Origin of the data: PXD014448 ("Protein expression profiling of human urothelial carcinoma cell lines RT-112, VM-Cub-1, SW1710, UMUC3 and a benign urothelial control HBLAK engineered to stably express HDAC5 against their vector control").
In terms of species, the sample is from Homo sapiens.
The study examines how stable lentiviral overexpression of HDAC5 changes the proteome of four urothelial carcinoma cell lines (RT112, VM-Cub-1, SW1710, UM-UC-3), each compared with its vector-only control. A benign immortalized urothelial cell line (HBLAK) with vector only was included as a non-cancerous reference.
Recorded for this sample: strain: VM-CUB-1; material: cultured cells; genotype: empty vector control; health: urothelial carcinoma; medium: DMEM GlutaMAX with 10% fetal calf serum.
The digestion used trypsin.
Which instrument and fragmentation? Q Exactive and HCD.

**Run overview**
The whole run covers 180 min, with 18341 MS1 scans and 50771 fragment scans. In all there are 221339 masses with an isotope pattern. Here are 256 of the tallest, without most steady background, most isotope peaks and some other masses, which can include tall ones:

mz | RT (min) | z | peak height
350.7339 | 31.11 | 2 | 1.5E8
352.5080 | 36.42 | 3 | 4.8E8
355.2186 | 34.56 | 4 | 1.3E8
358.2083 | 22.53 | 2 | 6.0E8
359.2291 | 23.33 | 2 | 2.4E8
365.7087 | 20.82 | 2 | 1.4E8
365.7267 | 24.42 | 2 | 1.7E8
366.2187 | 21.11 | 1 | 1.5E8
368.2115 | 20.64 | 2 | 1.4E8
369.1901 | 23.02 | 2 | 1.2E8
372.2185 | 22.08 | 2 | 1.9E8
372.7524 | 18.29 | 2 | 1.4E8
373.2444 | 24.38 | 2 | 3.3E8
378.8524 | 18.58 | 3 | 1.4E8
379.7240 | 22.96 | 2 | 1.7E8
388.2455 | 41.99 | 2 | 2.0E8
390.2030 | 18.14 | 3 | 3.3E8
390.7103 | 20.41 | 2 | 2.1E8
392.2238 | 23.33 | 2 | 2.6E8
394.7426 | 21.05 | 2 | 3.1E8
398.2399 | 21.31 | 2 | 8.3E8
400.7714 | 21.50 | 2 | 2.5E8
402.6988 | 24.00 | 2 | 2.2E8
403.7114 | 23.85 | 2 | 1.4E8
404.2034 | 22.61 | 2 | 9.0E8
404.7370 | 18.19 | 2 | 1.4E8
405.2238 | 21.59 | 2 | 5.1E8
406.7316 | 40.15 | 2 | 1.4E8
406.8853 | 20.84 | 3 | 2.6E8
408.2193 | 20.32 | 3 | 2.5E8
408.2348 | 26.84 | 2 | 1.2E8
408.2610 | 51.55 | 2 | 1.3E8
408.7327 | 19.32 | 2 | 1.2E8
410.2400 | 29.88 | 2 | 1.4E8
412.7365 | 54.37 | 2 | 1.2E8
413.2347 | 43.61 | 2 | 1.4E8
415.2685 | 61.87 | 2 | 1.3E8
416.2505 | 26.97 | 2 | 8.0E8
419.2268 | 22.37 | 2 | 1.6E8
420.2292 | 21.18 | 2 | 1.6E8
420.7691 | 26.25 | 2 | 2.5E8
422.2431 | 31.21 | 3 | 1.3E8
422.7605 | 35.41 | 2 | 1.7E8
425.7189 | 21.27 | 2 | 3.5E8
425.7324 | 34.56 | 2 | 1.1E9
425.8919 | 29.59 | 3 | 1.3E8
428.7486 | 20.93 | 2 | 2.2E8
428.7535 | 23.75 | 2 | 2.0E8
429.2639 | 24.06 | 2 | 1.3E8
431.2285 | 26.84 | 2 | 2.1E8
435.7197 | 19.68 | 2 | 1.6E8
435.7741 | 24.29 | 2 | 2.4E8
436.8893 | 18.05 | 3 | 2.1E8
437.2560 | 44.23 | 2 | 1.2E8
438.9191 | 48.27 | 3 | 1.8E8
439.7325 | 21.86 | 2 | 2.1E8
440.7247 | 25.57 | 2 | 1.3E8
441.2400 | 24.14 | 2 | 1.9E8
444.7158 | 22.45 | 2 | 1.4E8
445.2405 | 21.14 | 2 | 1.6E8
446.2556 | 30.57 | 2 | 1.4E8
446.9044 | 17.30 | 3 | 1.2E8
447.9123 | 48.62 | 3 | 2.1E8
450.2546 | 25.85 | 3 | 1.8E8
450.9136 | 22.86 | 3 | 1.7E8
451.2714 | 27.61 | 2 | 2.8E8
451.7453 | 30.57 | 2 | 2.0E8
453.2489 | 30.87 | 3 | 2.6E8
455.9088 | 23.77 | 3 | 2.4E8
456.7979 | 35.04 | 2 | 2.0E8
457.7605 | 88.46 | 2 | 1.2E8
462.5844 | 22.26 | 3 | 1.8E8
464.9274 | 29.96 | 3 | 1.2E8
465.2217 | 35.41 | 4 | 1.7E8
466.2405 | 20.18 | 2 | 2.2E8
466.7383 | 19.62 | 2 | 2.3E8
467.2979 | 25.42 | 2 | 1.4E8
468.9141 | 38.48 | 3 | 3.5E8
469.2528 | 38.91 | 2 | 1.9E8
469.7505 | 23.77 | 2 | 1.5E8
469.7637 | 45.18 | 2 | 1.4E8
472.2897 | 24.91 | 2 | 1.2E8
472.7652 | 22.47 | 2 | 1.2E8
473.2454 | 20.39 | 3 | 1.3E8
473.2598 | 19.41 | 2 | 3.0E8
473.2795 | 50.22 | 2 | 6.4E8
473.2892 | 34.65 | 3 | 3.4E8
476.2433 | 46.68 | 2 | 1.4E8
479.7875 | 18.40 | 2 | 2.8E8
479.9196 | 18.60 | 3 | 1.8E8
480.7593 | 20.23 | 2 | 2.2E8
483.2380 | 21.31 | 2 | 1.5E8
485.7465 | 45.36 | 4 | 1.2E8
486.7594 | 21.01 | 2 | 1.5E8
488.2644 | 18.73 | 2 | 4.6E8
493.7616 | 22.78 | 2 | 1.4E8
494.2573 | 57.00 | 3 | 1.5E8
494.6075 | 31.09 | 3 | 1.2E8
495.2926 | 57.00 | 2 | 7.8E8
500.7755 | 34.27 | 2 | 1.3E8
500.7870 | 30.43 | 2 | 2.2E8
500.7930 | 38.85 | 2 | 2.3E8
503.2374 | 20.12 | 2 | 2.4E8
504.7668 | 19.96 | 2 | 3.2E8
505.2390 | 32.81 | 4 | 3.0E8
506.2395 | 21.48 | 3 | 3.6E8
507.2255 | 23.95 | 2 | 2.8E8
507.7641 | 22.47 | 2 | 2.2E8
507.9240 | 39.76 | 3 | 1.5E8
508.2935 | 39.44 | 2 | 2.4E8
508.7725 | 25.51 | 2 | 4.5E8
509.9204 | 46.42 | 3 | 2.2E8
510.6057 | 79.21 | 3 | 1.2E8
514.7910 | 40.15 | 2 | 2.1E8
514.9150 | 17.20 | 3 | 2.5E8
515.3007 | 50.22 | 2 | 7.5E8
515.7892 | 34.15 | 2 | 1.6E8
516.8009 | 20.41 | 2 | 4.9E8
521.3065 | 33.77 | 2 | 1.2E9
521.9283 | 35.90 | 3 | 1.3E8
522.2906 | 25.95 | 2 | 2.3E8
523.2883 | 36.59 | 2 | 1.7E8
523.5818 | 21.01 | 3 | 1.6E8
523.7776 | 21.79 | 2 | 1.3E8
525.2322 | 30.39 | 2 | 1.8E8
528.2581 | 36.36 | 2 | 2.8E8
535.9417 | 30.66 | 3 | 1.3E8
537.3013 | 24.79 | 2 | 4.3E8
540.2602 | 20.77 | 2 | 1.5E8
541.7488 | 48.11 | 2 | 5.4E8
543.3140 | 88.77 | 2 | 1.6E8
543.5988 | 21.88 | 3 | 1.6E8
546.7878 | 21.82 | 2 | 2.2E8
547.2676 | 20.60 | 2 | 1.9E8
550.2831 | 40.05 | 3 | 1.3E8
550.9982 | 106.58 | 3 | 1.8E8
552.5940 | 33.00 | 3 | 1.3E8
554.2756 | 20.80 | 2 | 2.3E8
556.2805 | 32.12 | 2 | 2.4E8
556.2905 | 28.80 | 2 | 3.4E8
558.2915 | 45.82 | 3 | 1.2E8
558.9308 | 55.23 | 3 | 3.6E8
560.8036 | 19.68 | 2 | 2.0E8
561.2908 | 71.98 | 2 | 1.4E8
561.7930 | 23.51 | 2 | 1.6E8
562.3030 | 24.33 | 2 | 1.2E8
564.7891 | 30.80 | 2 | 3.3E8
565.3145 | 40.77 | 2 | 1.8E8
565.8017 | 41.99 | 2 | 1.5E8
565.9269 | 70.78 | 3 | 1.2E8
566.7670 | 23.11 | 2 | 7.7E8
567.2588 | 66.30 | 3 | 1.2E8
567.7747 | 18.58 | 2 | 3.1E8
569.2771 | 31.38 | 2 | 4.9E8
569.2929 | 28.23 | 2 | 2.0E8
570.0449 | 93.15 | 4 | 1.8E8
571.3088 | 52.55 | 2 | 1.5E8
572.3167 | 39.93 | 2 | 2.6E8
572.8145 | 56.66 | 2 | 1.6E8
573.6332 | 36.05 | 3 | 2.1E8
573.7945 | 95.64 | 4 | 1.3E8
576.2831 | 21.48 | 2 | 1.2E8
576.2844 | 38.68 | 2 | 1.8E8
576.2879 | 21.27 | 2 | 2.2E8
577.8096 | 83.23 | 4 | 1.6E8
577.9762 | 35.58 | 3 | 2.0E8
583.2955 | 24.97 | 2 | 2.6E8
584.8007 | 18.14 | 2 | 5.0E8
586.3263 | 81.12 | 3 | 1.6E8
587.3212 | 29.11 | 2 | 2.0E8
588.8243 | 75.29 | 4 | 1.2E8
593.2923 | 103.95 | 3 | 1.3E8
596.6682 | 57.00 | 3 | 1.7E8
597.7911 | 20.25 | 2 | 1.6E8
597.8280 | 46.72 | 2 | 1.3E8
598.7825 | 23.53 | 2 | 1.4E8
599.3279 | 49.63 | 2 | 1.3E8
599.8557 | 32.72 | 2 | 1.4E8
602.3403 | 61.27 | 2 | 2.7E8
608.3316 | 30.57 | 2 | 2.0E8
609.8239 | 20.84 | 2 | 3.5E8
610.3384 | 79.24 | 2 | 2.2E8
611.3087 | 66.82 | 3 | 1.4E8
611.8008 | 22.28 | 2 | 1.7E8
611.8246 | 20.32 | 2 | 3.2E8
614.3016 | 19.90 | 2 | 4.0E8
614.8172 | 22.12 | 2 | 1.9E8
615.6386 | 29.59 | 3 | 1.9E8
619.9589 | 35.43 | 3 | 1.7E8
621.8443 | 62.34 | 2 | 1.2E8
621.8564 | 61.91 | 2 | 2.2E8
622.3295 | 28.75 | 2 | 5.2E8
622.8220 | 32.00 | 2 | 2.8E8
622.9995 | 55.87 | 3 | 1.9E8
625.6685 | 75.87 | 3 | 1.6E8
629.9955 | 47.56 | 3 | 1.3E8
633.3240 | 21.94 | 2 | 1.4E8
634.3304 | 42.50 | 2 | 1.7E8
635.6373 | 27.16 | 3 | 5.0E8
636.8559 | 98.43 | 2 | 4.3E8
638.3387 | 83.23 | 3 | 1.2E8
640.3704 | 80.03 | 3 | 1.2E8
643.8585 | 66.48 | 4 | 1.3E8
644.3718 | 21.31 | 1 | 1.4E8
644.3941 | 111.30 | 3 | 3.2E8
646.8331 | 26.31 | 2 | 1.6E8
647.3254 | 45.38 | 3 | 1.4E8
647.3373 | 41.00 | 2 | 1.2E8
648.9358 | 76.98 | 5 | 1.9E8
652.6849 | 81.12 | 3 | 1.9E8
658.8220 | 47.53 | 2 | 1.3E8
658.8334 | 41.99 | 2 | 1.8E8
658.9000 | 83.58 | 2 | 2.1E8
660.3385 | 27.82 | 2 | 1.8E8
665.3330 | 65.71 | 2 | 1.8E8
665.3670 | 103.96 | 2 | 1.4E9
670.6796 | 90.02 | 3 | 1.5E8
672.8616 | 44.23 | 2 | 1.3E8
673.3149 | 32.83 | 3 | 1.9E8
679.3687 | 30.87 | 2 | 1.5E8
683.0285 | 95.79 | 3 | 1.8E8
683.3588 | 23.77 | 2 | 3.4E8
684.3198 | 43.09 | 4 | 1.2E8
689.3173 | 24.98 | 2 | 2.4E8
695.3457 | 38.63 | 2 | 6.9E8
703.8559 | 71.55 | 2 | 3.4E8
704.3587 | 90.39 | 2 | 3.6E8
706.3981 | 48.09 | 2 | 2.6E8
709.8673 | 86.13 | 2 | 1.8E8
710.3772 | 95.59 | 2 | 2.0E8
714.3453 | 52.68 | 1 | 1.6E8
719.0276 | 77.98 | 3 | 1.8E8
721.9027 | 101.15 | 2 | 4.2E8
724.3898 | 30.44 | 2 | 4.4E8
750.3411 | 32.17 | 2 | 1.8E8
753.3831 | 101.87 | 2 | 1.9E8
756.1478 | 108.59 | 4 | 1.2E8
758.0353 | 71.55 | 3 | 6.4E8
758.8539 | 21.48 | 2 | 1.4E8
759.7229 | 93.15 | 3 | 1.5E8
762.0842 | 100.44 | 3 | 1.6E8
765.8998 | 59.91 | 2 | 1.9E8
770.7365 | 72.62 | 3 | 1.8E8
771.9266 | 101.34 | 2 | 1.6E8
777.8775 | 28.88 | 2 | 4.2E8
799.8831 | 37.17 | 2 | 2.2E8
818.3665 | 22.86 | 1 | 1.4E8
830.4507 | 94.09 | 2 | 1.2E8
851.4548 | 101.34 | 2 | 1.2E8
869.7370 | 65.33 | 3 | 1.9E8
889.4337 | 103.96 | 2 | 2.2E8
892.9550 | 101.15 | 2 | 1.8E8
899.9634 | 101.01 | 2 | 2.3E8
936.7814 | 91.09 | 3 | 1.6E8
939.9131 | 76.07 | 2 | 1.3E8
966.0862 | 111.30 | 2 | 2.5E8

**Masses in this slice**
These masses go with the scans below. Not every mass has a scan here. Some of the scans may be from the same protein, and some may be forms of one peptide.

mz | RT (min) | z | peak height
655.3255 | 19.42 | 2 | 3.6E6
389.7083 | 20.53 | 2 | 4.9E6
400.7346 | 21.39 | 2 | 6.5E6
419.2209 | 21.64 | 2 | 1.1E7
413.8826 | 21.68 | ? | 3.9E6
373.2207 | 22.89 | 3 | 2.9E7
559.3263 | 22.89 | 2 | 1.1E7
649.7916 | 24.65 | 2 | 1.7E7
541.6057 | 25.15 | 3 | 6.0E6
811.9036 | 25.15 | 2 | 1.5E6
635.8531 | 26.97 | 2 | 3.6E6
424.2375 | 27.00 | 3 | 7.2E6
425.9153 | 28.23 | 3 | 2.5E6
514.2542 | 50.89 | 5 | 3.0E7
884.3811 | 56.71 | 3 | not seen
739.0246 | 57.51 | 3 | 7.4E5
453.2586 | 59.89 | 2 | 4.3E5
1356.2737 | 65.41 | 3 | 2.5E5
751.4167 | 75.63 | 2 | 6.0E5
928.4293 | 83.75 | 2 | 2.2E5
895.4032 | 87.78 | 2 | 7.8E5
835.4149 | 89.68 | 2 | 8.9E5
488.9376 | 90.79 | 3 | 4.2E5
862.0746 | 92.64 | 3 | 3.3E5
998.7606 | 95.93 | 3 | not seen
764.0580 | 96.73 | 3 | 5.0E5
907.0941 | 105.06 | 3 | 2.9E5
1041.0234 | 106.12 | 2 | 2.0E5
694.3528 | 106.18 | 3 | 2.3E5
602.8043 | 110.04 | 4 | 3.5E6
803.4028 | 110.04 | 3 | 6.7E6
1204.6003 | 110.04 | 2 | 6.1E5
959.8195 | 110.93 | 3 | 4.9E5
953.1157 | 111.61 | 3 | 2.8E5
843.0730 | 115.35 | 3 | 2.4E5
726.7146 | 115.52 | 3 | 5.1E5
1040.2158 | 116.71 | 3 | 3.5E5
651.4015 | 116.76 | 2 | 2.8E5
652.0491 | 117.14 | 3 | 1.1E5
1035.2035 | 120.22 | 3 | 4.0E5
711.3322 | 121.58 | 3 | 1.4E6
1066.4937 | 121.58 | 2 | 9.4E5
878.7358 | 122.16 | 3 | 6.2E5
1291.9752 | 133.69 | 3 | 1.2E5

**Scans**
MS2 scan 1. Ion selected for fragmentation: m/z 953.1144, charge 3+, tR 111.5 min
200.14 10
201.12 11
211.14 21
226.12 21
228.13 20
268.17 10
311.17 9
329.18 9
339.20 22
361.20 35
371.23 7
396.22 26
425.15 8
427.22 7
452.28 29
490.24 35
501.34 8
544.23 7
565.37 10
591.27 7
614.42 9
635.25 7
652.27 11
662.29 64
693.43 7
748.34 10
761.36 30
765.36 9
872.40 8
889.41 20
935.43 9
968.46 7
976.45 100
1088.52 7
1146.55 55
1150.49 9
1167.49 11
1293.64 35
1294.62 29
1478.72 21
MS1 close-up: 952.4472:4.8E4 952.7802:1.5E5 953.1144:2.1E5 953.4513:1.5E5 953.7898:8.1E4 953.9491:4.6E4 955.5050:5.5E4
Suggested sequence: QVTC(cam)YITEGDPLGQFGISQVGDEWR picked at isotope +2
Probability: 0.98
Protein: Protocadherin Fat 2 (FAT2, Q9NYQ8)
Marked peaks:
y2: 361.20
y3: 490.24
y5: 662.29
y6: 761.36
y7: 889.41
y8: 976.45
y10: 1146.55
y13: 1478.72
b2: 228.13
b3: 329.18
b5: 652.27
b6: 765.36
b10: 1167.49
b3-H2O: 311.17
b5-NH3: 635.25
b6-NH3: 748.34
a2: 200.14
int. VT: 201.12
int. PL: 211.14
int. PLG: 268.17
int. PLGQ: 396.22
int. TC(cam)Y: 425.15

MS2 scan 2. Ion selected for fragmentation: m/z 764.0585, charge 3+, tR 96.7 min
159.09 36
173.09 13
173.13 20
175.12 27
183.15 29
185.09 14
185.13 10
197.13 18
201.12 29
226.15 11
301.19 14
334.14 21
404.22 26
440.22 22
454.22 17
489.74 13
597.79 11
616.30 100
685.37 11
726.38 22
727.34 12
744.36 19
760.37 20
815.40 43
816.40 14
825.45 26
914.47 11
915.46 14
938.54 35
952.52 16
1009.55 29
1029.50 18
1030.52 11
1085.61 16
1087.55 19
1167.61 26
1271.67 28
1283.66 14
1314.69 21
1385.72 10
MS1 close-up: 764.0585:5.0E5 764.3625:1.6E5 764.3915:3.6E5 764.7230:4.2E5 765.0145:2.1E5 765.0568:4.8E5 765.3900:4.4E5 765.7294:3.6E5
Suggested sequence: MAAPIDRVGQTIERM(ox)GSGVER picked at isotope +1
Probability: 0.30
Marked peaks:
y1: 175.12
y8^2: 454.22
b17^2: 915.46

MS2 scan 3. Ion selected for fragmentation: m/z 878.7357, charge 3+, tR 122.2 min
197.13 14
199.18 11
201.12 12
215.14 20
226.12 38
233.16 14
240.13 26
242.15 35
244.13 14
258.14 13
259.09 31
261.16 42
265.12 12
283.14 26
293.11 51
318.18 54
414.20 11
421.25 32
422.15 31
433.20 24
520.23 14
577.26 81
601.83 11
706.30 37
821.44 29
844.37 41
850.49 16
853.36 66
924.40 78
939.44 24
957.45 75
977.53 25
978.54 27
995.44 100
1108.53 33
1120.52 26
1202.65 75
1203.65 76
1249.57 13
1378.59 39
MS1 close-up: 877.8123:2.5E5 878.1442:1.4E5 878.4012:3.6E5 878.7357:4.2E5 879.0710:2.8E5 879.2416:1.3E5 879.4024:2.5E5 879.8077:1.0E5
Suggested sequence: EDEKAAAEIYEEFLAAFEGSDGNK picked at isotope +1
Probability: 0.99
Protein: U2 snRNP-associated SURP motif-containing protein (U2SURP, O15042)
Marked peaks:
y2: 261.16
y3: 318.18
y4: 433.20
y5: 520.23
y6: 577.26
y7: 706.30
y8: 853.36
y9: 924.40
y10: 995.44
y11: 1108.53
b8: 844.37
b9: 957.45
b10: 1120.52
b11: 1249.57
b12: 1378.59
y2-NH3: 244.13
b9-H2O: 939.44
int. EK-H2O: 240.13
int. EK: 258.14
int. EE: 259.09
int. YE-CO: 265.12
int. YE: 293.11
int. YEE: 422.15

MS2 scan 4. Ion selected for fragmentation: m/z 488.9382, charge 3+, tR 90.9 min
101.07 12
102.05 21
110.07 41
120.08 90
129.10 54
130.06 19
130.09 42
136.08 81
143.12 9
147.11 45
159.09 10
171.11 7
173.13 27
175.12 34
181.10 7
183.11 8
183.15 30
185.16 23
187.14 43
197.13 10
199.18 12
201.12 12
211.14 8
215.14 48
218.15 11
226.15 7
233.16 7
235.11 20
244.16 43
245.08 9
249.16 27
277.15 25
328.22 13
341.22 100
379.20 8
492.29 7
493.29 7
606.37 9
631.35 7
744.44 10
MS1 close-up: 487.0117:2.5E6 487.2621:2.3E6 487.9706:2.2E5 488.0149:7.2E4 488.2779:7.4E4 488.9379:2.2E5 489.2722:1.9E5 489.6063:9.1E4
Suggested sequence: TLIYYLDEIPPK
Probability: 0.90
Protein: Tumor-associated calcium signal transducer 2 (TACSTD2, P09758)
Marked peaks:
y1: 147.11
y2: 244.16
y3: 341.22
y3^2: 171.11
b2: 215.14
b3: 328.22
y1-H2O: 129.10
y1-NH3: 130.09
y2-H2O: 226.15
b2-H2O: 197.13
a2: 187.14
int. IP-CO: 183.15
int. IP: 211.14
int. DE: 245.08
int. IY-CO: 249.16
int. IY: 277.15
immonium E: 102.05
immonium Y: 136.08

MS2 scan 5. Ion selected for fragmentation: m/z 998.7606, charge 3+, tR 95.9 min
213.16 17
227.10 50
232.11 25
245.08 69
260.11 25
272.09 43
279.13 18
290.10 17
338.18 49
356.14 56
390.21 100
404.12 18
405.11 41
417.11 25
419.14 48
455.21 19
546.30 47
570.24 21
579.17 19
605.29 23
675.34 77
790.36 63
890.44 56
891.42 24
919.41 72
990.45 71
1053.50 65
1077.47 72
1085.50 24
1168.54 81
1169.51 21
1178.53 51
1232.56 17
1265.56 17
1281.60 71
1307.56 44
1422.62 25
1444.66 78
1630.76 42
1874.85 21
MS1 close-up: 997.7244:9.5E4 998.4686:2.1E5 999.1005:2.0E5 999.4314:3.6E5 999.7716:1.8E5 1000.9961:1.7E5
Suggested sequence: SSDEC(cam)VVALC(cam)DQWYLDYGEENWKK
Probability: 0.90
Protein: Leucine--tRNA ligase, cytoplasmic (LARS1, Q9P2J5)
Marked peaks:
y7: 890.44
y8: 1053.50
y9: 1168.54
y10: 1281.60
y11: 1444.66
y12: 1630.76
b3: 290.10
b4: 419.14
b5: 579.17
b3-H2O: 272.09
int. C(cam)DQ: 404.12
int. DEC(cam): 405.11

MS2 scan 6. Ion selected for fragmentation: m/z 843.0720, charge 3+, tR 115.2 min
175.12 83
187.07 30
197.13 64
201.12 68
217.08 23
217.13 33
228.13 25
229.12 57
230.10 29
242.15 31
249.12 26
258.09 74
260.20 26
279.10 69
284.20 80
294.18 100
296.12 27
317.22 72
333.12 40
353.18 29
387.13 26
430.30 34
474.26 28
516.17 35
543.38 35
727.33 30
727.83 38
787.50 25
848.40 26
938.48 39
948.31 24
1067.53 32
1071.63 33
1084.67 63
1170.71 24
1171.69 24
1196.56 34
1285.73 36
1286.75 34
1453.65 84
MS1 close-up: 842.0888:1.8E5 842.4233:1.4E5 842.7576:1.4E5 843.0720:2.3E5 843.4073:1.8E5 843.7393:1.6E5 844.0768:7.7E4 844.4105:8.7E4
Suggested sequence: VADGMVFGALLPC(cam)EEC(cam)SGQLVFK
Probability: 0.90
Protein: Poly [ADP-ribose] polymerase 1 (PARP1, P09874)
Marked peaks:
y2: 294.18
y3^2: 197.13
y8: 938.48
y9: 1067.53
y10: 1196.56
y12: 1453.65
y12^2: 727.33
b9: 848.40
int. GAL: 242.15
int. PC(cam)E: 387.13
int. PC(cam)EE: 516.17
y12^2 isotope: 727.83

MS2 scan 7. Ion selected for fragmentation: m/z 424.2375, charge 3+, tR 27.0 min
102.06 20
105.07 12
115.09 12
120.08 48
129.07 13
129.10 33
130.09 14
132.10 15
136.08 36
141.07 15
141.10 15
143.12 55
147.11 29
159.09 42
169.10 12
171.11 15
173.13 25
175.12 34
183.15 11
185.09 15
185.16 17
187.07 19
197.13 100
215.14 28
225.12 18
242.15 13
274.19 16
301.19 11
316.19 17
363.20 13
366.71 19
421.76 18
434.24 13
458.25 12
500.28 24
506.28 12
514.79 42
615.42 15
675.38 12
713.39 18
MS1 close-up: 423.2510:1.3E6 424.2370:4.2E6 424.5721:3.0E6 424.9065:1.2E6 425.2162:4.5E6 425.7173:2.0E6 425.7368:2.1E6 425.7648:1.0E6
Suggested sequence: ELGELRKEPSL
Probability: 0.90
Protein: Tumor-associated calcium signal transducer 2 (TACSTD2, P09758)
Marked peaks:
y1: 132.10
y3: 316.19
y7^2: 421.76
y9^2: 514.79
y9-NH3^2: 506.28
b2-H2O: 225.12
a1: 102.06
a2: 215.14

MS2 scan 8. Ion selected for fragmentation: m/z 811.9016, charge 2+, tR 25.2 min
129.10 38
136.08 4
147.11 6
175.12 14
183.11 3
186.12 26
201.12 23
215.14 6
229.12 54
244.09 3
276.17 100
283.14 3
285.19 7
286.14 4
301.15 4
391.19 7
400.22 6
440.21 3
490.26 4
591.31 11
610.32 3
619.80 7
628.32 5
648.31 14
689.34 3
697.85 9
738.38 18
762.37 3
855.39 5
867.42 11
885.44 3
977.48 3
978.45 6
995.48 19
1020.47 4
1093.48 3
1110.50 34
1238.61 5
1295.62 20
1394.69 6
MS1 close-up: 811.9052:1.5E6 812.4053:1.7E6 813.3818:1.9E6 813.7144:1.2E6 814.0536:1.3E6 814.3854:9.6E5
Suggested sequence: VEVGKDQEFTVDTR
Probability: 0.99
Protein: Filamin-B (FLNB, O75369)
Marked peaks:
y1: 175.12
y2: 276.17
y3: 391.19
y4: 490.26
y5: 591.31
y6: 738.38
y7: 867.42
y8: 995.48
y9: 1110.50
y10^2: 619.80
y11: 1295.62
y11^2: 648.31
y12: 1394.69
y12^2: 697.85
y13^2: 762.37
b2: 229.12
b6: 628.32
b8: 885.44
y8-NH3: 978.45
y9-NH3: 1093.48
y12-NH3^2: 689.34
b6-H2O: 610.32
a2: 201.12
int. GK: 186.12
int. DQ: 244.09
int. VGK: 285.19
int. EVG: 286.14
int. GKD: 301.15
int. VGKD: 400.22

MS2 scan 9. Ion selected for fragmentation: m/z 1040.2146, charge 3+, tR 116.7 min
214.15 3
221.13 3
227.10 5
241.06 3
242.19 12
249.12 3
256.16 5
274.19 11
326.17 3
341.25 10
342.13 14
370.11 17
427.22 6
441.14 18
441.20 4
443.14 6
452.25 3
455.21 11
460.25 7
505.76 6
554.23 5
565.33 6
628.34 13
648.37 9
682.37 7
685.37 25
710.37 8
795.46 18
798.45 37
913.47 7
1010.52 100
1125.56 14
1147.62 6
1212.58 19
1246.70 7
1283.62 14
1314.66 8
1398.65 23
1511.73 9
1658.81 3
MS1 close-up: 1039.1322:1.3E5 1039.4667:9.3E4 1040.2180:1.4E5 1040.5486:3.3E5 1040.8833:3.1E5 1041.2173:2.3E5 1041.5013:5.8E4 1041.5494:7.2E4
Suggested sequence: LKVPEDLPPGTVLTFLDASDPDLGPAGEVR
Probability: 0.99
Protein: Protocadherin Fat 2 (FAT2, Q9NYQ8)
Marked peaks:
y2: 274.19
y4: 460.25
y6: 628.34
y7: 685.37
y8: 798.45
y9: 913.47
y10: 1010.52
y10^2: 505.76
y11: 1125.56
y12: 1212.58
y13: 1283.62
y14: 1398.65
y15: 1511.73
y16: 1658.81
b2: 242.19
b3: 341.25
b6: 682.37
b7: 795.46
b11: 1147.62
b12: 1246.70
int. TF-CO: 221.13
int. PE: 227.10
int. TF: 249.12
int. VPE: 326.17
int. PED: 342.13
int. VPED: 441.20
int. PPGTV: 452.25
int. PEDL: 455.21
int. PPGTVL: 565.33

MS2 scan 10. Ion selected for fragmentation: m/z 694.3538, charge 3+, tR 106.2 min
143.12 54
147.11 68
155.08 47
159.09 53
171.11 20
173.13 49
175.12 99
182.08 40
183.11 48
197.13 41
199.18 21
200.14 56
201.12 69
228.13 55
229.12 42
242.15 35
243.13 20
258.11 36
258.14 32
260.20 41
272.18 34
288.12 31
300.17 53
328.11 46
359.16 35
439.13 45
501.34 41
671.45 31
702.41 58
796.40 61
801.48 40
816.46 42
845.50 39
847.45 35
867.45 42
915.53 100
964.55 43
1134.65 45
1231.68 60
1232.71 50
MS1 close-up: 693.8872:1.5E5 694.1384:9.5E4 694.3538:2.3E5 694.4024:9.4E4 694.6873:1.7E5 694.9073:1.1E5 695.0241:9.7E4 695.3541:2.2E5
Suggested sequence: LWYC(cam)DLQQESSGIAGILK
Probability: 0.90
Protein: Prolyl endopeptidase (PREP, P48147)
Marked peaks:
y1: 147.11
y2: 260.20
y5: 501.34
y7: 671.45
y9: 845.50
b2: 300.17
a2: 272.18
immonium W: 159.09

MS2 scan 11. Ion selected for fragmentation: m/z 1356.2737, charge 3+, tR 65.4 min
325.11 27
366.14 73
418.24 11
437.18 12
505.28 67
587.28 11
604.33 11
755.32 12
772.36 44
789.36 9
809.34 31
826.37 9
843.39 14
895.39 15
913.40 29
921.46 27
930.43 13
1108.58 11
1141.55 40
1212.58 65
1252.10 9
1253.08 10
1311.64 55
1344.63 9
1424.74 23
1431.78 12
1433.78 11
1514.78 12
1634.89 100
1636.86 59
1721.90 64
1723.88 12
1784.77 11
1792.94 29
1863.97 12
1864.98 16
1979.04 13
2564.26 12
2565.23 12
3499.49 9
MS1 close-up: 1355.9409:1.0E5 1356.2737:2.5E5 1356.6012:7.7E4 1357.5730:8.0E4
Suggested sequence: SEGLITSENEKC(cam)DHPAGGIHYEMC(cam)IEC(cam)PPTFSDKR picked at isotope +2
Probability: 0.40
Protein: Tyrosine-protein phosphatase non-receptor type 12 (PTPN12, Q05209), if the peptide is right
Marked peaks:
y3: 418.24
y4: 505.28
b17^2: 913.40

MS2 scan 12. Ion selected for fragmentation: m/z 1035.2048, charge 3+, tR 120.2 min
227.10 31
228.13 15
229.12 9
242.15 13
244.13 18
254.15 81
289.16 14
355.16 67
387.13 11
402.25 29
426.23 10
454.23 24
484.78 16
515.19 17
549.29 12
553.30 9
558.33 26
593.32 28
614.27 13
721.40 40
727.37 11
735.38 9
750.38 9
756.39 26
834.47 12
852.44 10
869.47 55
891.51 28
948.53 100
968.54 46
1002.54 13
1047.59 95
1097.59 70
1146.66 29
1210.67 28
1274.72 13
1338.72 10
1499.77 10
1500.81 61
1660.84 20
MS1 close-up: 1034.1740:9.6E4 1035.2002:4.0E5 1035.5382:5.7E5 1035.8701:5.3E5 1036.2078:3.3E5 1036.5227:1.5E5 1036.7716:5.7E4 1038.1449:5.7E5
Suggested sequence: unassigned

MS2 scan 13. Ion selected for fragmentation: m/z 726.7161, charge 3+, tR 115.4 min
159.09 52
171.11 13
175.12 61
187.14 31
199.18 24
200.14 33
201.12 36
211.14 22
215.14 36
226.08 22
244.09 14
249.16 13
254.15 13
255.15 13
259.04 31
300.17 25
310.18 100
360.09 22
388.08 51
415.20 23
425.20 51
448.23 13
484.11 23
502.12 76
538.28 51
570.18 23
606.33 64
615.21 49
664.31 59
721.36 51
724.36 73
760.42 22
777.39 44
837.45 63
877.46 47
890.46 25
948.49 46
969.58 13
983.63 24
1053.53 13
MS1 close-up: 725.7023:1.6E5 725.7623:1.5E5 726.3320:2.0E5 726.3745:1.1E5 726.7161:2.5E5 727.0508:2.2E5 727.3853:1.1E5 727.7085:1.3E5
Suggested sequence: not identified

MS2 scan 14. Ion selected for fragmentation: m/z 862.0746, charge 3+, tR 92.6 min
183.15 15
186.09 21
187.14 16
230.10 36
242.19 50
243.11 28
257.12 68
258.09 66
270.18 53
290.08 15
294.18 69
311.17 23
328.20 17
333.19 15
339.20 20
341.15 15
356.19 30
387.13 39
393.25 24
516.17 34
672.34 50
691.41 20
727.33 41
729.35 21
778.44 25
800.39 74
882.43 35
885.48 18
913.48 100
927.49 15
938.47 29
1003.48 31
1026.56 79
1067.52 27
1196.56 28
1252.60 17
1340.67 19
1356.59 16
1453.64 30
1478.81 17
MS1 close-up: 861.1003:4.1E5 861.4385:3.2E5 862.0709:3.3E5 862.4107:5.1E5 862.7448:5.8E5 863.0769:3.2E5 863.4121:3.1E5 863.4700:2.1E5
Suggested sequence: not identified

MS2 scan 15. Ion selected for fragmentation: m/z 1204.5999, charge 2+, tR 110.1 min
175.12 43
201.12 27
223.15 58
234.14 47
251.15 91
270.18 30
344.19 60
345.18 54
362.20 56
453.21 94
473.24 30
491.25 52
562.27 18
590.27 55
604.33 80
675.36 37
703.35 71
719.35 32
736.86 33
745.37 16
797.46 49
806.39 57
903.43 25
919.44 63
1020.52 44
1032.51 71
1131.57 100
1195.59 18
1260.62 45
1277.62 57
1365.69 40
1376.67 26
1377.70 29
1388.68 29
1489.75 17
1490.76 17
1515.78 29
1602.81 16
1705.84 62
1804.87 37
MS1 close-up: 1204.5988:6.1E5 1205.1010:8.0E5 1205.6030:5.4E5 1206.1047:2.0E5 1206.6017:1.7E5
Suggested sequence: HLSDHLSELVEQTLSDLEQSK
Probability: 0.99
Protein: U5 small nuclear ribonucleoprotein 200 kDa helicase (SNRNP200, O75643)
Marked peaks:
y2: 234.14
y3: 362.20
y4: 491.25
y5: 604.33
y6: 719.35
y7: 806.39
y9: 1020.52
y11: 1277.62
y15: 1705.84
b2: 251.15
b4: 453.21
b5: 590.27
b6: 703.35
b9: 1032.51
b10: 1131.57
b11: 1260.62
b12: 1388.68
b13^2: 745.37
b14: 1602.81
b16: 1804.87
y3-H2O: 344.19
y3-NH3: 345.18
y4-H2O: 473.24
b13-NH3^2: 736.86
a2: 223.15
a5: 562.27
a6: 675.36
p-H2O^2: 1195.59
int. LS: 201.12

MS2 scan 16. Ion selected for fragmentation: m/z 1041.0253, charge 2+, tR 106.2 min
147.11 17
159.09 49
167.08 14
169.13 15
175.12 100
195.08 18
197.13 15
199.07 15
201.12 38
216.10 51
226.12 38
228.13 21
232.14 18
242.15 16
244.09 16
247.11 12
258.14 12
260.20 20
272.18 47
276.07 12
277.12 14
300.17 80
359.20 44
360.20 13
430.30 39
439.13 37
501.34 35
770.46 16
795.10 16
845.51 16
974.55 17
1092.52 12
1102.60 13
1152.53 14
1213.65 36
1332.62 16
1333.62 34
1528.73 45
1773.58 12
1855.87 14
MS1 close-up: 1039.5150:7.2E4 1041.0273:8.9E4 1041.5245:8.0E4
The same neutral mass as scan 10, in a different charge state and at about the same time. The peaks in common include that scan's b2, y1, y2, y5 and y9.
Suggested sequence: LWYC(cam)DLQQESSGIAGILK
Probability: 0.90
Protein: Prolyl endopeptidase (PREP, P48147)
Marked peaks:
y1: 147.11
y2: 260.20
y4: 430.30
y5: 501.34
y9: 845.51
y10: 974.55
b2: 300.17
y12-NH3: 1213.65
a2: 272.18
int. GIA: 242.15
int. SGI: 258.14
int. YC(cam)D: 439.13
immonium W: 159.09

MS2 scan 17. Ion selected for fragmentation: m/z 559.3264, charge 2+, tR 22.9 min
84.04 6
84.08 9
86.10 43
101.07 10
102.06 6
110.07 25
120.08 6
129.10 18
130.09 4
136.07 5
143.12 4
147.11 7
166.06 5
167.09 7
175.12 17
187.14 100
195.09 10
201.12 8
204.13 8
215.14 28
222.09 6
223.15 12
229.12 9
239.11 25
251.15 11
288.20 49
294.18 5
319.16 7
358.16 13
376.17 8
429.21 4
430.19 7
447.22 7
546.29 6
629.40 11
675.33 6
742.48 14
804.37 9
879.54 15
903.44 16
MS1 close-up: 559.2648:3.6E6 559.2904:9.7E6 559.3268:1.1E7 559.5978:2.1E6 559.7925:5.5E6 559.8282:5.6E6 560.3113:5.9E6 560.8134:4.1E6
Suggested sequence: THHILIDLR
Probability: 0.99
Protein: Tumor-associated calcium signal transducer 2 (TACSTD2, P09758)
Marked peaks:
y1: 175.12
y2: 288.20
y5: 629.40
y6: 742.48
y7: 879.54
b2: 239.11
b3: 376.17
b3-H2O: 358.16
immonium L/I: 86.10
immonium H: 110.07

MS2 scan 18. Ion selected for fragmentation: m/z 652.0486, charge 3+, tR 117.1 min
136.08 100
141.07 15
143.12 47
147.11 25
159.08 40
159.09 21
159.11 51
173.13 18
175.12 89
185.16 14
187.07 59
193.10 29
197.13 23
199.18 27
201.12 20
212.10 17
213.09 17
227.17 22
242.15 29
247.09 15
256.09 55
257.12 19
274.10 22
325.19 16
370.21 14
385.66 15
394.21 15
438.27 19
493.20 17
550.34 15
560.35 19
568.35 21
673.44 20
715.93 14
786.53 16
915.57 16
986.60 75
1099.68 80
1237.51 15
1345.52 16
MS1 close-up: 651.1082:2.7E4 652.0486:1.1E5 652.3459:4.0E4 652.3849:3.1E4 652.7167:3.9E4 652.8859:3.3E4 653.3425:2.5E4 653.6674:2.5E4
Suggested sequence: GESVQGALILAELLSAVKR
Probability: 0.99
Protein: Transmembrane protein 87A (TMEM87A, Q8NBN3)
Marked peaks:
y1: 175.12
y5: 560.35
y6: 673.44
y7: 786.53
y8: 915.57
y9: 986.60
y10: 1099.68
y10^2: 550.34
b2: 187.07
b3: 274.10
b3-H2O: 256.09
a2: 159.08
int. LS-CO: 173.13
int. LI-CO: 199.18
int. LS: 201.12
int. LI: 227.17
int. GAL: 242.15
int. QGA: 257.12
int. QGAL: 370.21

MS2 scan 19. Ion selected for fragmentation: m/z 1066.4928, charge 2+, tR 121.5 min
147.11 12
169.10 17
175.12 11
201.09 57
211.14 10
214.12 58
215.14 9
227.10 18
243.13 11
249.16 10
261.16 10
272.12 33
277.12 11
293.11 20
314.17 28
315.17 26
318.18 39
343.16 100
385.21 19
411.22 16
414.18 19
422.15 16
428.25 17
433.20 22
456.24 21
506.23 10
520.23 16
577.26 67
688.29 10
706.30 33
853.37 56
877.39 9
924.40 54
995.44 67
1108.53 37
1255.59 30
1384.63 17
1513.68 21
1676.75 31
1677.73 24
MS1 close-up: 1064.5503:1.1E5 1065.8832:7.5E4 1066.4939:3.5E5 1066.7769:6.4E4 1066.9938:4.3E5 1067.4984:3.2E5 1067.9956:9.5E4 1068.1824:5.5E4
Suggested sequence: AAAEIYEEFLAAFEGSDGNK
Probability: 0.99
Protein: U2 snRNP-associated SURP motif-containing protein (U2SURP, O15042)
Marked peaks:
y1: 147.11
y2: 261.16
y3: 318.18
y4: 433.20
y5: 520.23
y6: 577.26
y7: 706.30
y8: 853.37
y9: 924.40
y10: 995.44
y11: 1108.53
y12: 1255.59
y13: 1384.63
y14: 1513.68
y15: 1676.75
b3: 214.12
b4: 343.16
b5: 456.24
b8: 877.39
y7-H2O: 688.29
a4: 315.17
a5: 428.25
int. AE: 201.09
int. EI-CO: 215.14
int. EI: 243.13
int. AAE: 272.12
int. EF: 277.12
int. YE: 293.11
int. AEI: 314.17
int. AAEI: 385.21
int. YEE: 422.15

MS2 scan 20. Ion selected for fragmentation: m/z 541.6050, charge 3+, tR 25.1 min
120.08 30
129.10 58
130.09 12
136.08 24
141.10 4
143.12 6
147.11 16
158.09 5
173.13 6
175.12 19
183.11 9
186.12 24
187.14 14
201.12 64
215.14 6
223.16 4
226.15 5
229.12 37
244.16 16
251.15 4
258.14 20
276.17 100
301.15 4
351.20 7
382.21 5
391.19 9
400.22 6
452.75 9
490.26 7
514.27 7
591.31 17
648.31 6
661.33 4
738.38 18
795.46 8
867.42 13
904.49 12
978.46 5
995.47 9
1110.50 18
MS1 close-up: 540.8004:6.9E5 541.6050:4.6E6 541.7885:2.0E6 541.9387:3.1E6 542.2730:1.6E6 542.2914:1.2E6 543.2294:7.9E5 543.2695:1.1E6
Same neutral mass as scan 8, at another charge and at about the same time. The peaks in common include scan 8's y3, y4, y5, y6, y7, y8, y9 and y11^2.
Suggested sequence: VEVGKDQEFTVDTR
Probability: 0.99
Protein: Filamin-B (FLNB, O75369)
Marked peaks:
y1: 175.12
y2: 276.17
y3: 391.19
y4: 490.26
y5: 591.31
y6: 738.38
y7: 867.42
y8: 995.47
y9: 1110.50
y11^2: 648.31
b2: 229.12
y1-NH3: 158.09
y8-NH3: 978.46
a2: 201.12
int. GK: 186.12
int. GKD: 301.15
int. VGKD: 400.22
immonium F: 120.08

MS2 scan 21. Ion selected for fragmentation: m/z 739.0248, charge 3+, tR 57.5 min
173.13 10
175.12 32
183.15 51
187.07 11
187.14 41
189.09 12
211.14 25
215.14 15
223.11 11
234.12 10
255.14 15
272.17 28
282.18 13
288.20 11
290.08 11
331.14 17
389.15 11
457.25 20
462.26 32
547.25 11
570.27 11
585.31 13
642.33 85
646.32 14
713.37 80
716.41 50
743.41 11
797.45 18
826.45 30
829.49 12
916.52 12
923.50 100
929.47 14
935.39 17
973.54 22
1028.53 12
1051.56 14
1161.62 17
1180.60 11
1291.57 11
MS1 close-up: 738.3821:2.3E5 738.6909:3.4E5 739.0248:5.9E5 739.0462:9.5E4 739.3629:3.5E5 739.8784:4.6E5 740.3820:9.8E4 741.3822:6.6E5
Suggested sequence: AGPSYAVC(cam)EVEGAPLAGQGQPR picked at isotope +1
Probability: 0.99
Protein: Protocadherin Fat 2 (FAT2, Q9NYQ8)
Marked peaks:
y1: 175.12
y2: 272.17
y4: 457.25
y5: 585.31
y6: 642.33
y7: 713.37
y8: 826.45
y9: 923.50
y9^2: 462.26
y11: 1051.56
y12: 1180.60
b6: 547.25
b7: 646.32
b9: 935.39
b13: 1291.57
y2-NH3: 255.14
int. PL-CO: 183.15
int. EG: 187.07
int. PL: 211.14
int. APL: 282.18
int. C(cam)E: 290.08
int. VC(cam)E: 389.15

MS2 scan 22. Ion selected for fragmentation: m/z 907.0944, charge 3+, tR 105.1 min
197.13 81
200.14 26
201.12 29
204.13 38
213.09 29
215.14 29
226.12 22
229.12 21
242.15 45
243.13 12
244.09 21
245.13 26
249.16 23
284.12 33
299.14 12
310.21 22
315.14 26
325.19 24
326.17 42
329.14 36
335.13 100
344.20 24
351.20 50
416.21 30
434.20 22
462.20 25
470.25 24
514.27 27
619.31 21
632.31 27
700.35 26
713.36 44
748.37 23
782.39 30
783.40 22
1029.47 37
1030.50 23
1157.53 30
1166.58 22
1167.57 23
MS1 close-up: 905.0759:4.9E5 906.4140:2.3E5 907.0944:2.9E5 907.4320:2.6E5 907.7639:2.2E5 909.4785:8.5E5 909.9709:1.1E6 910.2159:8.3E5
Suggested sequence: NGYIPSNYVAPADSIQAEEWYFGK
Probability: 0.90
Protein: Tyrosine-protein kinase Yes (YES1, P07947)
Marked peaks:
y2: 204.13
y3: 351.20
y4: 514.27
y5: 700.35
y8: 1029.47
y9: 1157.53
b3: 335.13
b6: 632.31
int. PAD: 284.12
int. PSN: 299.14
int. PSNY: 462.20

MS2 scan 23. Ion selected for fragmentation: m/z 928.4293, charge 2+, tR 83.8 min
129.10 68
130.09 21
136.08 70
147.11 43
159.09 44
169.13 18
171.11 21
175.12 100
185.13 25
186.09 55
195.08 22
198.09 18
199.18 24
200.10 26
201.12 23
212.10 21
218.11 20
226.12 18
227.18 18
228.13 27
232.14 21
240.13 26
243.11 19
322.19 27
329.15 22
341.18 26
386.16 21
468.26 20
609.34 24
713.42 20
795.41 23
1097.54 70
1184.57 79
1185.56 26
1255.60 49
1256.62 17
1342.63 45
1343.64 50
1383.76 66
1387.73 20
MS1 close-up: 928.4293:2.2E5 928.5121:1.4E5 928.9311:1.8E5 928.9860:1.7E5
Suggested sequence: (ac)-TGQGQSASGSSAWSTVFR
Probability: 0.99
Protein: Solute carrier family 25 member 32 (SLC25A32, Q9H2D1)
Marked peaks:
y1: 175.12
y2: 322.19
y5: 609.34
y6: 795.41
y10: 1097.54
y11: 1184.57
y12: 1255.60
y13: 1342.63
b3: 329.15
b4: 386.16
int. GQG: 243.11
immonium W: 159.09
y13 isotope: 1343.64

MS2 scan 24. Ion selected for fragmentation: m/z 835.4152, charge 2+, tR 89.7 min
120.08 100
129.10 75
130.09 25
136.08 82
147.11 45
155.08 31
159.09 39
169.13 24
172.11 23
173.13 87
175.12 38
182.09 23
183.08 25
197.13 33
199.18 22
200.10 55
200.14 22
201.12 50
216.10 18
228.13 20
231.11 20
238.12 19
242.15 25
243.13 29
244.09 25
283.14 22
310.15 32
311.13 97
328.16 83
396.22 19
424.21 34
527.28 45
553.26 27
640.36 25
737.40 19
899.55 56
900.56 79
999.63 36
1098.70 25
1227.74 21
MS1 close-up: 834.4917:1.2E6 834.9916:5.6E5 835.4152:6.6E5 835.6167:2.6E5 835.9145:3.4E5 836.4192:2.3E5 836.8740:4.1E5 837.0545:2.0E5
Suggested sequence: SLQFDQDVYWAAVK
Probability: 0.60
Protein: Protocadherin Fat 2 (FAT2, Q9NYQ8), if the peptide is right
Marked peaks:
y1: 147.11
y6: 737.40
b2: 201.12
y1-H2O: 129.10
y1-NH3: 130.09
a2: 173.13
int. AAV: 242.15
immonium F: 120.08
immonium Y: 136.08
immonium W: 159.09

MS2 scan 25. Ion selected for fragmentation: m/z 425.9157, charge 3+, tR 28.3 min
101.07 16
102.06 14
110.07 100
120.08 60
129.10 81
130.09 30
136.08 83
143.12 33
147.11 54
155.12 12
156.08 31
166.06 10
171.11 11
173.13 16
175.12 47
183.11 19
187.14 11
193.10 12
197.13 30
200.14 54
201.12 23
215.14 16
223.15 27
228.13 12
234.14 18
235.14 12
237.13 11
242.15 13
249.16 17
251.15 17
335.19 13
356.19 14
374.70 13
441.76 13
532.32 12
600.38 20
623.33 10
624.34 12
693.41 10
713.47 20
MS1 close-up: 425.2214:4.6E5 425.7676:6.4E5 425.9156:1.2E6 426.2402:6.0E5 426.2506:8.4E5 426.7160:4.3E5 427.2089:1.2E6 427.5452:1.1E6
Suggested sequence: LYVHTLTITSK
Probability: 0.90
Protein: GPI-anchor transamidase component PIGT (PIGT, Q969N2)
Marked peaks:
y1: 147.11
y2: 234.14
y3: 335.19
y1-H2O: 129.10
y1-NH3: 130.09
y8-H2O^2: 441.76
a2: 249.16
immonium H: 110.07
immonium Y: 136.08

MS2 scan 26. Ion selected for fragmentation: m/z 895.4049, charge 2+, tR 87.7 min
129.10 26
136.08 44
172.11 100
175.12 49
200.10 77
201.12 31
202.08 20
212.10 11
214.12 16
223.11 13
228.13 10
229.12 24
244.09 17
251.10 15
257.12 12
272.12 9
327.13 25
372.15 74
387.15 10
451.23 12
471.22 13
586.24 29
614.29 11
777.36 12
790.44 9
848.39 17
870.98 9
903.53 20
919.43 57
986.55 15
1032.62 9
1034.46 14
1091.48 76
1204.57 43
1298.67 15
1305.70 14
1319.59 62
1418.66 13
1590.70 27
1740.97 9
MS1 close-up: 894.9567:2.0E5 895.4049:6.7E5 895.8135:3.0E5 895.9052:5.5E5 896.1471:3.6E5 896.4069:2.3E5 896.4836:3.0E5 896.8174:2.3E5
Suggested sequence: (cam)-AAGDVDIGDAAYYFER
Probability: 0.70
Protein: Tumor-associated calcium signal transducer 2 (TACSTD2, P09758), if the peptide is right
Marked peaks:
y1: 175.12
y3: 451.23
y4: 614.29
y5: 777.36
y6: 848.39
y7: 919.43
y8: 1034.46
y9: 1091.48
y10: 1204.57
y11: 1319.59
y12: 1418.66
y14: 1590.70
b2: 200.10
b3: 257.12
b4: 372.15
b5: 471.22
b6: 586.24
a2: 172.11
int. DI-CO: 201.12
int. DI: 229.12
int. AGD: 244.09
int. GDV: 272.12
int. GDVD: 387.15
immonium Y: 136.08

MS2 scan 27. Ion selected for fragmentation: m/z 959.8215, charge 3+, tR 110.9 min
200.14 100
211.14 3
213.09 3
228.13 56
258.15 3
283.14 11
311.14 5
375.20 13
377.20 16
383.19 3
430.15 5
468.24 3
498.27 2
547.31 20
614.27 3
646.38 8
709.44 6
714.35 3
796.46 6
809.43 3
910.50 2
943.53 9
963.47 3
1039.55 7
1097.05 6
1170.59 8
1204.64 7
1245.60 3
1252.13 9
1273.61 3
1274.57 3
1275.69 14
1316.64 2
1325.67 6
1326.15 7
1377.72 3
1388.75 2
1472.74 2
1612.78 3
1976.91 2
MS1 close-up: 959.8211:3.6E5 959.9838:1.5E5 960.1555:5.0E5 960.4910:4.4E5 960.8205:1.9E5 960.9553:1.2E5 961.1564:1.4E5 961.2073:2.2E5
Suggested sequence: (cam)-GLFYFDNSFRPVPLEQTYVGITEK
Probability: 0.35
Protein: U5 small nuclear ribonucleoprotein 200 kDa helicase (SNRNP200, O75643), if the peptide is right
Marked peaks:
y3: 377.20
y5: 547.31
y6: 646.38
y7: 809.43
y12: 1377.72
y18^2: 1039.55
y19^2: 1097.05
y20^2: 1170.59
y21^2: 1252.13
y22^2: 1325.67
b2: 228.13
b3: 375.20
y2-H2O: 258.15
y22-H2O^2: 1316.64
a2: 200.14
int. PL: 211.14
int. FY-CO: 283.14
int. FY: 311.14
int. PLEQ: 468.24

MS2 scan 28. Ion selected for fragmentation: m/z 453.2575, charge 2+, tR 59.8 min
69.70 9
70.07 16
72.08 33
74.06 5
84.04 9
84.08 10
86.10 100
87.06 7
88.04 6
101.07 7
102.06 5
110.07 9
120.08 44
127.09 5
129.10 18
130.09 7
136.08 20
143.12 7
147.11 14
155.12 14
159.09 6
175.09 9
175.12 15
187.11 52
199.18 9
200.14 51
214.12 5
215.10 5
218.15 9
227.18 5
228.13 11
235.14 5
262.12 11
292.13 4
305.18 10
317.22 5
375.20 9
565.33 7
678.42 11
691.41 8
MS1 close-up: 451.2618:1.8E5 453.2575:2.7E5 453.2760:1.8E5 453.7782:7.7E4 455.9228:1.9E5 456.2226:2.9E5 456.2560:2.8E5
Suggested sequence: DVFNLVAK
Probability: 0.95
Protein: Protocadherin Fat 2 (FAT2, Q9NYQ8)
Marked peaks:
y1: 147.11
y2: 218.15
y3: 317.22
y6: 691.41
b2: 215.10
y1-H2O: 129.10
y1-NH3: 130.09
y2-H2O: 200.14
a1: 88.04
a2: 187.11
int. NL: 228.13
int. FN: 262.12
int. FNL: 375.20
immonium V: 72.08
immonium K-NH3: 84.08
immonium L/I: 86.10
immonium N: 87.06
immonium F: 120.08

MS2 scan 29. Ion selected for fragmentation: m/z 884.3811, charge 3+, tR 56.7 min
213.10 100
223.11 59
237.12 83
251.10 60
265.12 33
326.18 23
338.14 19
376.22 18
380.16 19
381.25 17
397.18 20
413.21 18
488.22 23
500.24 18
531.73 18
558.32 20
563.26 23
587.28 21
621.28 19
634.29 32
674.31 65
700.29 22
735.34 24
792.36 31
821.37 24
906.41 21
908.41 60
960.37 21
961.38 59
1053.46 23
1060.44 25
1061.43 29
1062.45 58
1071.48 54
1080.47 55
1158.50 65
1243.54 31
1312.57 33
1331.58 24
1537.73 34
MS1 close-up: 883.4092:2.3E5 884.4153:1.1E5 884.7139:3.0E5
Suggested sequence: RGSFDATGNSSYSYSYSFSSSSIGH
Probability: 0.99
Protein: Desmoplakin (DSP, P15924)
Marked peaks:
y2: 213.10
y3: 326.18
y4: 413.21
y5: 500.24
y6: 587.28
y7: 674.31
y8: 821.37
y9: 908.41
y10: 1071.48
y11: 1158.50
b5: 563.26
b6: 634.29
b7: 735.34
b8: 792.36
b9: 906.41
b11: 1080.47
b12: 1243.54
y10-H2O: 1053.46
b10-H2O^2: 488.22
b11-H2O: 1062.45
b11-H2O^2: 531.73
b13-H2O: 1312.57
int. SY-CO: 223.11
int. SY: 251.10
int. SSY: 338.14

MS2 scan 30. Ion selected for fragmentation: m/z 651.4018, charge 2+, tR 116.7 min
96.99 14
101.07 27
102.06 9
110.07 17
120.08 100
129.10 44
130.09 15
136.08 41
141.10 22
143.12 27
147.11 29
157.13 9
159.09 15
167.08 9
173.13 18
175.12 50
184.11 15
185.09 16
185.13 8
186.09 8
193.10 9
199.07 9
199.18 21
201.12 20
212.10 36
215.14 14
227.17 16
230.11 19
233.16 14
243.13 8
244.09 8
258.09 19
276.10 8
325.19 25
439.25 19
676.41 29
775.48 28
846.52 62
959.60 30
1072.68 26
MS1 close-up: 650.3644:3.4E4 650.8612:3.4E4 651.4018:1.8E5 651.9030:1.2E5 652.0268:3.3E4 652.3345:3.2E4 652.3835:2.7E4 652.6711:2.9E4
Suggested sequence: QTLLAVLQFLR
Probability: 0.99
Protein: Transcription initiation factor TFIID subunit 5 (TAF5, Q15542)
Marked peaks:
y1: 175.12
y5: 676.41
y6: 775.48
y7: 846.52
y8: 959.60
y9: 1072.68
b2: 230.11
b2-H2O: 212.10
b3-H2O: 325.19
b4-NH3: 439.25
a1: 101.07
int. LA-CO: 157.13
int. LA: 185.13
int. LL-CO: 199.18
int. TL: 215.14
int. LL: 227.17
immonium F: 120.08

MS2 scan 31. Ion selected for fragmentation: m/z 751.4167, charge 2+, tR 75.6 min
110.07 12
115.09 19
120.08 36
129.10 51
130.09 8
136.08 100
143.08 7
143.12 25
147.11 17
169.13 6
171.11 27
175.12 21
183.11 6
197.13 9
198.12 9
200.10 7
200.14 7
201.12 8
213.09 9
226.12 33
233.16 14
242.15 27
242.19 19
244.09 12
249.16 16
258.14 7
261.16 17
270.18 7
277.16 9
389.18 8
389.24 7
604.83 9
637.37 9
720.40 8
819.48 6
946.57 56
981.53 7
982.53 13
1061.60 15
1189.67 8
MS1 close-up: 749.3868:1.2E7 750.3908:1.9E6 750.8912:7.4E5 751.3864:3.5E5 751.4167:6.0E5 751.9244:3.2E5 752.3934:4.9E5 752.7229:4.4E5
Suggested sequence: AVAAQDPVIYSLVR
Probability: 0.90
Protein: Protocadherin Fat 2 (FAT2, Q9NYQ8)
Marked peaks:
y1: 175.12
y5: 637.37
y8: 946.57
y9: 1061.60
b2: 171.11
b3: 242.15
a2: 143.12
int. AA-CO: 115.09
int. AA: 143.08
int. PV-CO: 169.13
int. SL-H2O: 183.11
int. PV: 197.13
int. AQ: 200.10
int. SL: 201.12
int. DP: 213.09
int. QD: 244.09
int. IY-CO: 249.16
int. IY: 277.16
immonium Y: 136.08

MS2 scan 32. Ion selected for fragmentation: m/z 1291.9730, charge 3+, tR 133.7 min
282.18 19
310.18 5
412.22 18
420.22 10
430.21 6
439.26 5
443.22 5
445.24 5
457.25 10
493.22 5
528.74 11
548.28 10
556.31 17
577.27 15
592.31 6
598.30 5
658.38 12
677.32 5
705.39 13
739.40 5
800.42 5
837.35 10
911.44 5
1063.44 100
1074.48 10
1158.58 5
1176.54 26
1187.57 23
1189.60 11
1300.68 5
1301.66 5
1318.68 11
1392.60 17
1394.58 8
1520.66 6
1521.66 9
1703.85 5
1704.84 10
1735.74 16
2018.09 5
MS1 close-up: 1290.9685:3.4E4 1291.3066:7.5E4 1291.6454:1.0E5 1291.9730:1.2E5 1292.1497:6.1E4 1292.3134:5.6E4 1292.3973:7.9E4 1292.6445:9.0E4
Suggested sequence: NLSQLPNFAFSVPLAYFLLSQQTDLPEC(cam)EQSSAR picked at isotope +3
Probability: 0.90
Protein: Ribosome quality control complex subunit TCF25 (TCF25, Q9BQ70)
Marked peaks:
y4: 420.22
y5: 548.28
y6: 677.32
y7: 837.35
y9: 1063.44
y10: 1176.54
y12: 1392.60
y13: 1520.66
y15: 1735.74
b4: 443.22
b5: 556.31
b12: 1318.68
b12-H2O: 1300.68
b12-NH3: 1301.66
int. PLA: 282.18
int. PNFA: 430.21
int. PLAY: 445.24
int. PNFAF: 577.27
int. PLAYF: 592.31
int. PLAYFL: 705.39
y13 isotope: 1521.66

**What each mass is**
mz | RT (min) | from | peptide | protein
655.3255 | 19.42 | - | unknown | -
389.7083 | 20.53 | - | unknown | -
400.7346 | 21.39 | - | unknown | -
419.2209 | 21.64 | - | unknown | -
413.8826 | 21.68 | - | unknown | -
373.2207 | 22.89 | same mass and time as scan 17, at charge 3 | THHILIDLR | TACSTD2
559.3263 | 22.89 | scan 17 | THHILIDLR | TACSTD2
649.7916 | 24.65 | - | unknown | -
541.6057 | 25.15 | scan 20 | VEVGKDQEFTVDTR | FLNB
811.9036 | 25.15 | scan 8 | VEVGKDQEFTVDTR | FLNB
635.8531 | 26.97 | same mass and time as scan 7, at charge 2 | ELGELRKEPSL | TACSTD2
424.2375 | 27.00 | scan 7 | ELGELRKEPSL | TACSTD2
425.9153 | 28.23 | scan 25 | LYVHTLTITSK | PIGT
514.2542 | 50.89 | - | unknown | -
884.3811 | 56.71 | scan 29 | RGSFDATGNSSYSYSYSFSSSSIGH | DSP
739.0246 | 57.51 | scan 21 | AGPSYAVC(cam)EVEGAPLAGQGQPR picked at isotope +1 | FAT2
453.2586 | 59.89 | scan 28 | DVFNLVAK | FAT2
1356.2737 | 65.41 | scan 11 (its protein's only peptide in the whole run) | SEGLITSENEKC(cam)DHPAGGIHYEMC(cam)IEC(cam)PPTFSDKR picked at isotope +2 (only a guess) | PTPN12, if the peptide is right (rests on one peptide)
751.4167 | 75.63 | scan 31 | AVAAQDPVIYSLVR | FAT2
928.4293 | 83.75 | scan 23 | (ac)-TGQGQSASGSSAWSTVFR | SLC25A32
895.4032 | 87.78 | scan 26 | (cam)-AAGDVDIGDAAYYFER (uncertain) | TACSTD2, if the peptide is right
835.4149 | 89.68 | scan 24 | SLQFDQDVYWAAVK (uncertain) | FAT2, if the peptide is right
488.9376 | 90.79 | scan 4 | TLIYYLDEIPPK | TACSTD2
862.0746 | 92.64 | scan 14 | unknown | -
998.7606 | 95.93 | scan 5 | SSDEC(cam)VVALC(cam)DQWYLDYGEENWKK | LARS1
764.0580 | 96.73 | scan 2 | MAAPIDRVGQTIERM(ox)GSGVER picked at isotope +1 (only a guess) | -
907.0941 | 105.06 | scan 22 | NGYIPSNYVAPADSIQAEEWYFGK | YES1
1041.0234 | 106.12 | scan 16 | LWYC(cam)DLQQESSGIAGILK | PREP
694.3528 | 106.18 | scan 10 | LWYC(cam)DLQQESSGIAGILK | PREP
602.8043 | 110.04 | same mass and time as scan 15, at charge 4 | HLSDHLSELVEQTLSDLEQSK | SNRNP200
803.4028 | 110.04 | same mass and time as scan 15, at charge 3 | HLSDHLSELVEQTLSDLEQSK | SNRNP200
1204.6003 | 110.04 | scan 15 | HLSDHLSELVEQTLSDLEQSK | SNRNP200
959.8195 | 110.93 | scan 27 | (cam)-GLFYFDNSFRPVPLEQTYVGITEK (only a guess) | SNRNP200, if the peptide is right
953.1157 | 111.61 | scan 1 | QVTC(cam)YITEGDPLGQFGISQVGDEWR picked at isotope +2 | FAT2
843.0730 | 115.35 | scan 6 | VADGMVFGALLPC(cam)EEC(cam)SGQLVFK | PARP1
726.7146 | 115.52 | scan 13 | unknown | -
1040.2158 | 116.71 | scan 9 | LKVPEDLPPGTVLTFLDASDPDLGPAGEVR | FAT2
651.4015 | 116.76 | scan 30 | QTLLAVLQFLR | TAF5
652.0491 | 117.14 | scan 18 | GESVQGALILAELLSAVKR | TMEM87A
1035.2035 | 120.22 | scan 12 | unknown | -
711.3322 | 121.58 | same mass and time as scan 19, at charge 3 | AAAEIYEEFLAAFEGSDGNK | U2SURP
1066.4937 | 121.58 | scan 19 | AAAEIYEEFLAAFEGSDGNK | U2SURP
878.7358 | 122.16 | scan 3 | EDEKAAAEIYEEFLAAFEGSDGNK picked at isotope +1 | U2SURP
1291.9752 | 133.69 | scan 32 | NLSQLPNFAFSVPLAYFLLSQQTDLPEC(cam)EQSSAR picked at isotope +3 | TCF25

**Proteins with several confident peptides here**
- Scans 1, 9, 21, 28 and 31: 5 peptides of Protocadherin Fat 2 (FAT2, Q9NYQ8). These scans cover residues 932-961, 2715-2728, 2941-2965, 3079-3086 and 4305-4326 of its 4349 residues. Scan 24 may belong here too.
- Scans 3 and 19: 2 peptides of U2 snRNP-associated SURP motif-containing protein (U2SURP, O15042). These scans cover residues 108-131 of its 1029 residues.
- Scans 4, 7 and 17: 3 peptides of Tumor-associated calcium signal transducer 2 (TACSTD2, P09758). These scans cover residues 151-159, 256-267 and 313-323 of its 323 residues. Scan 26 may belong here too.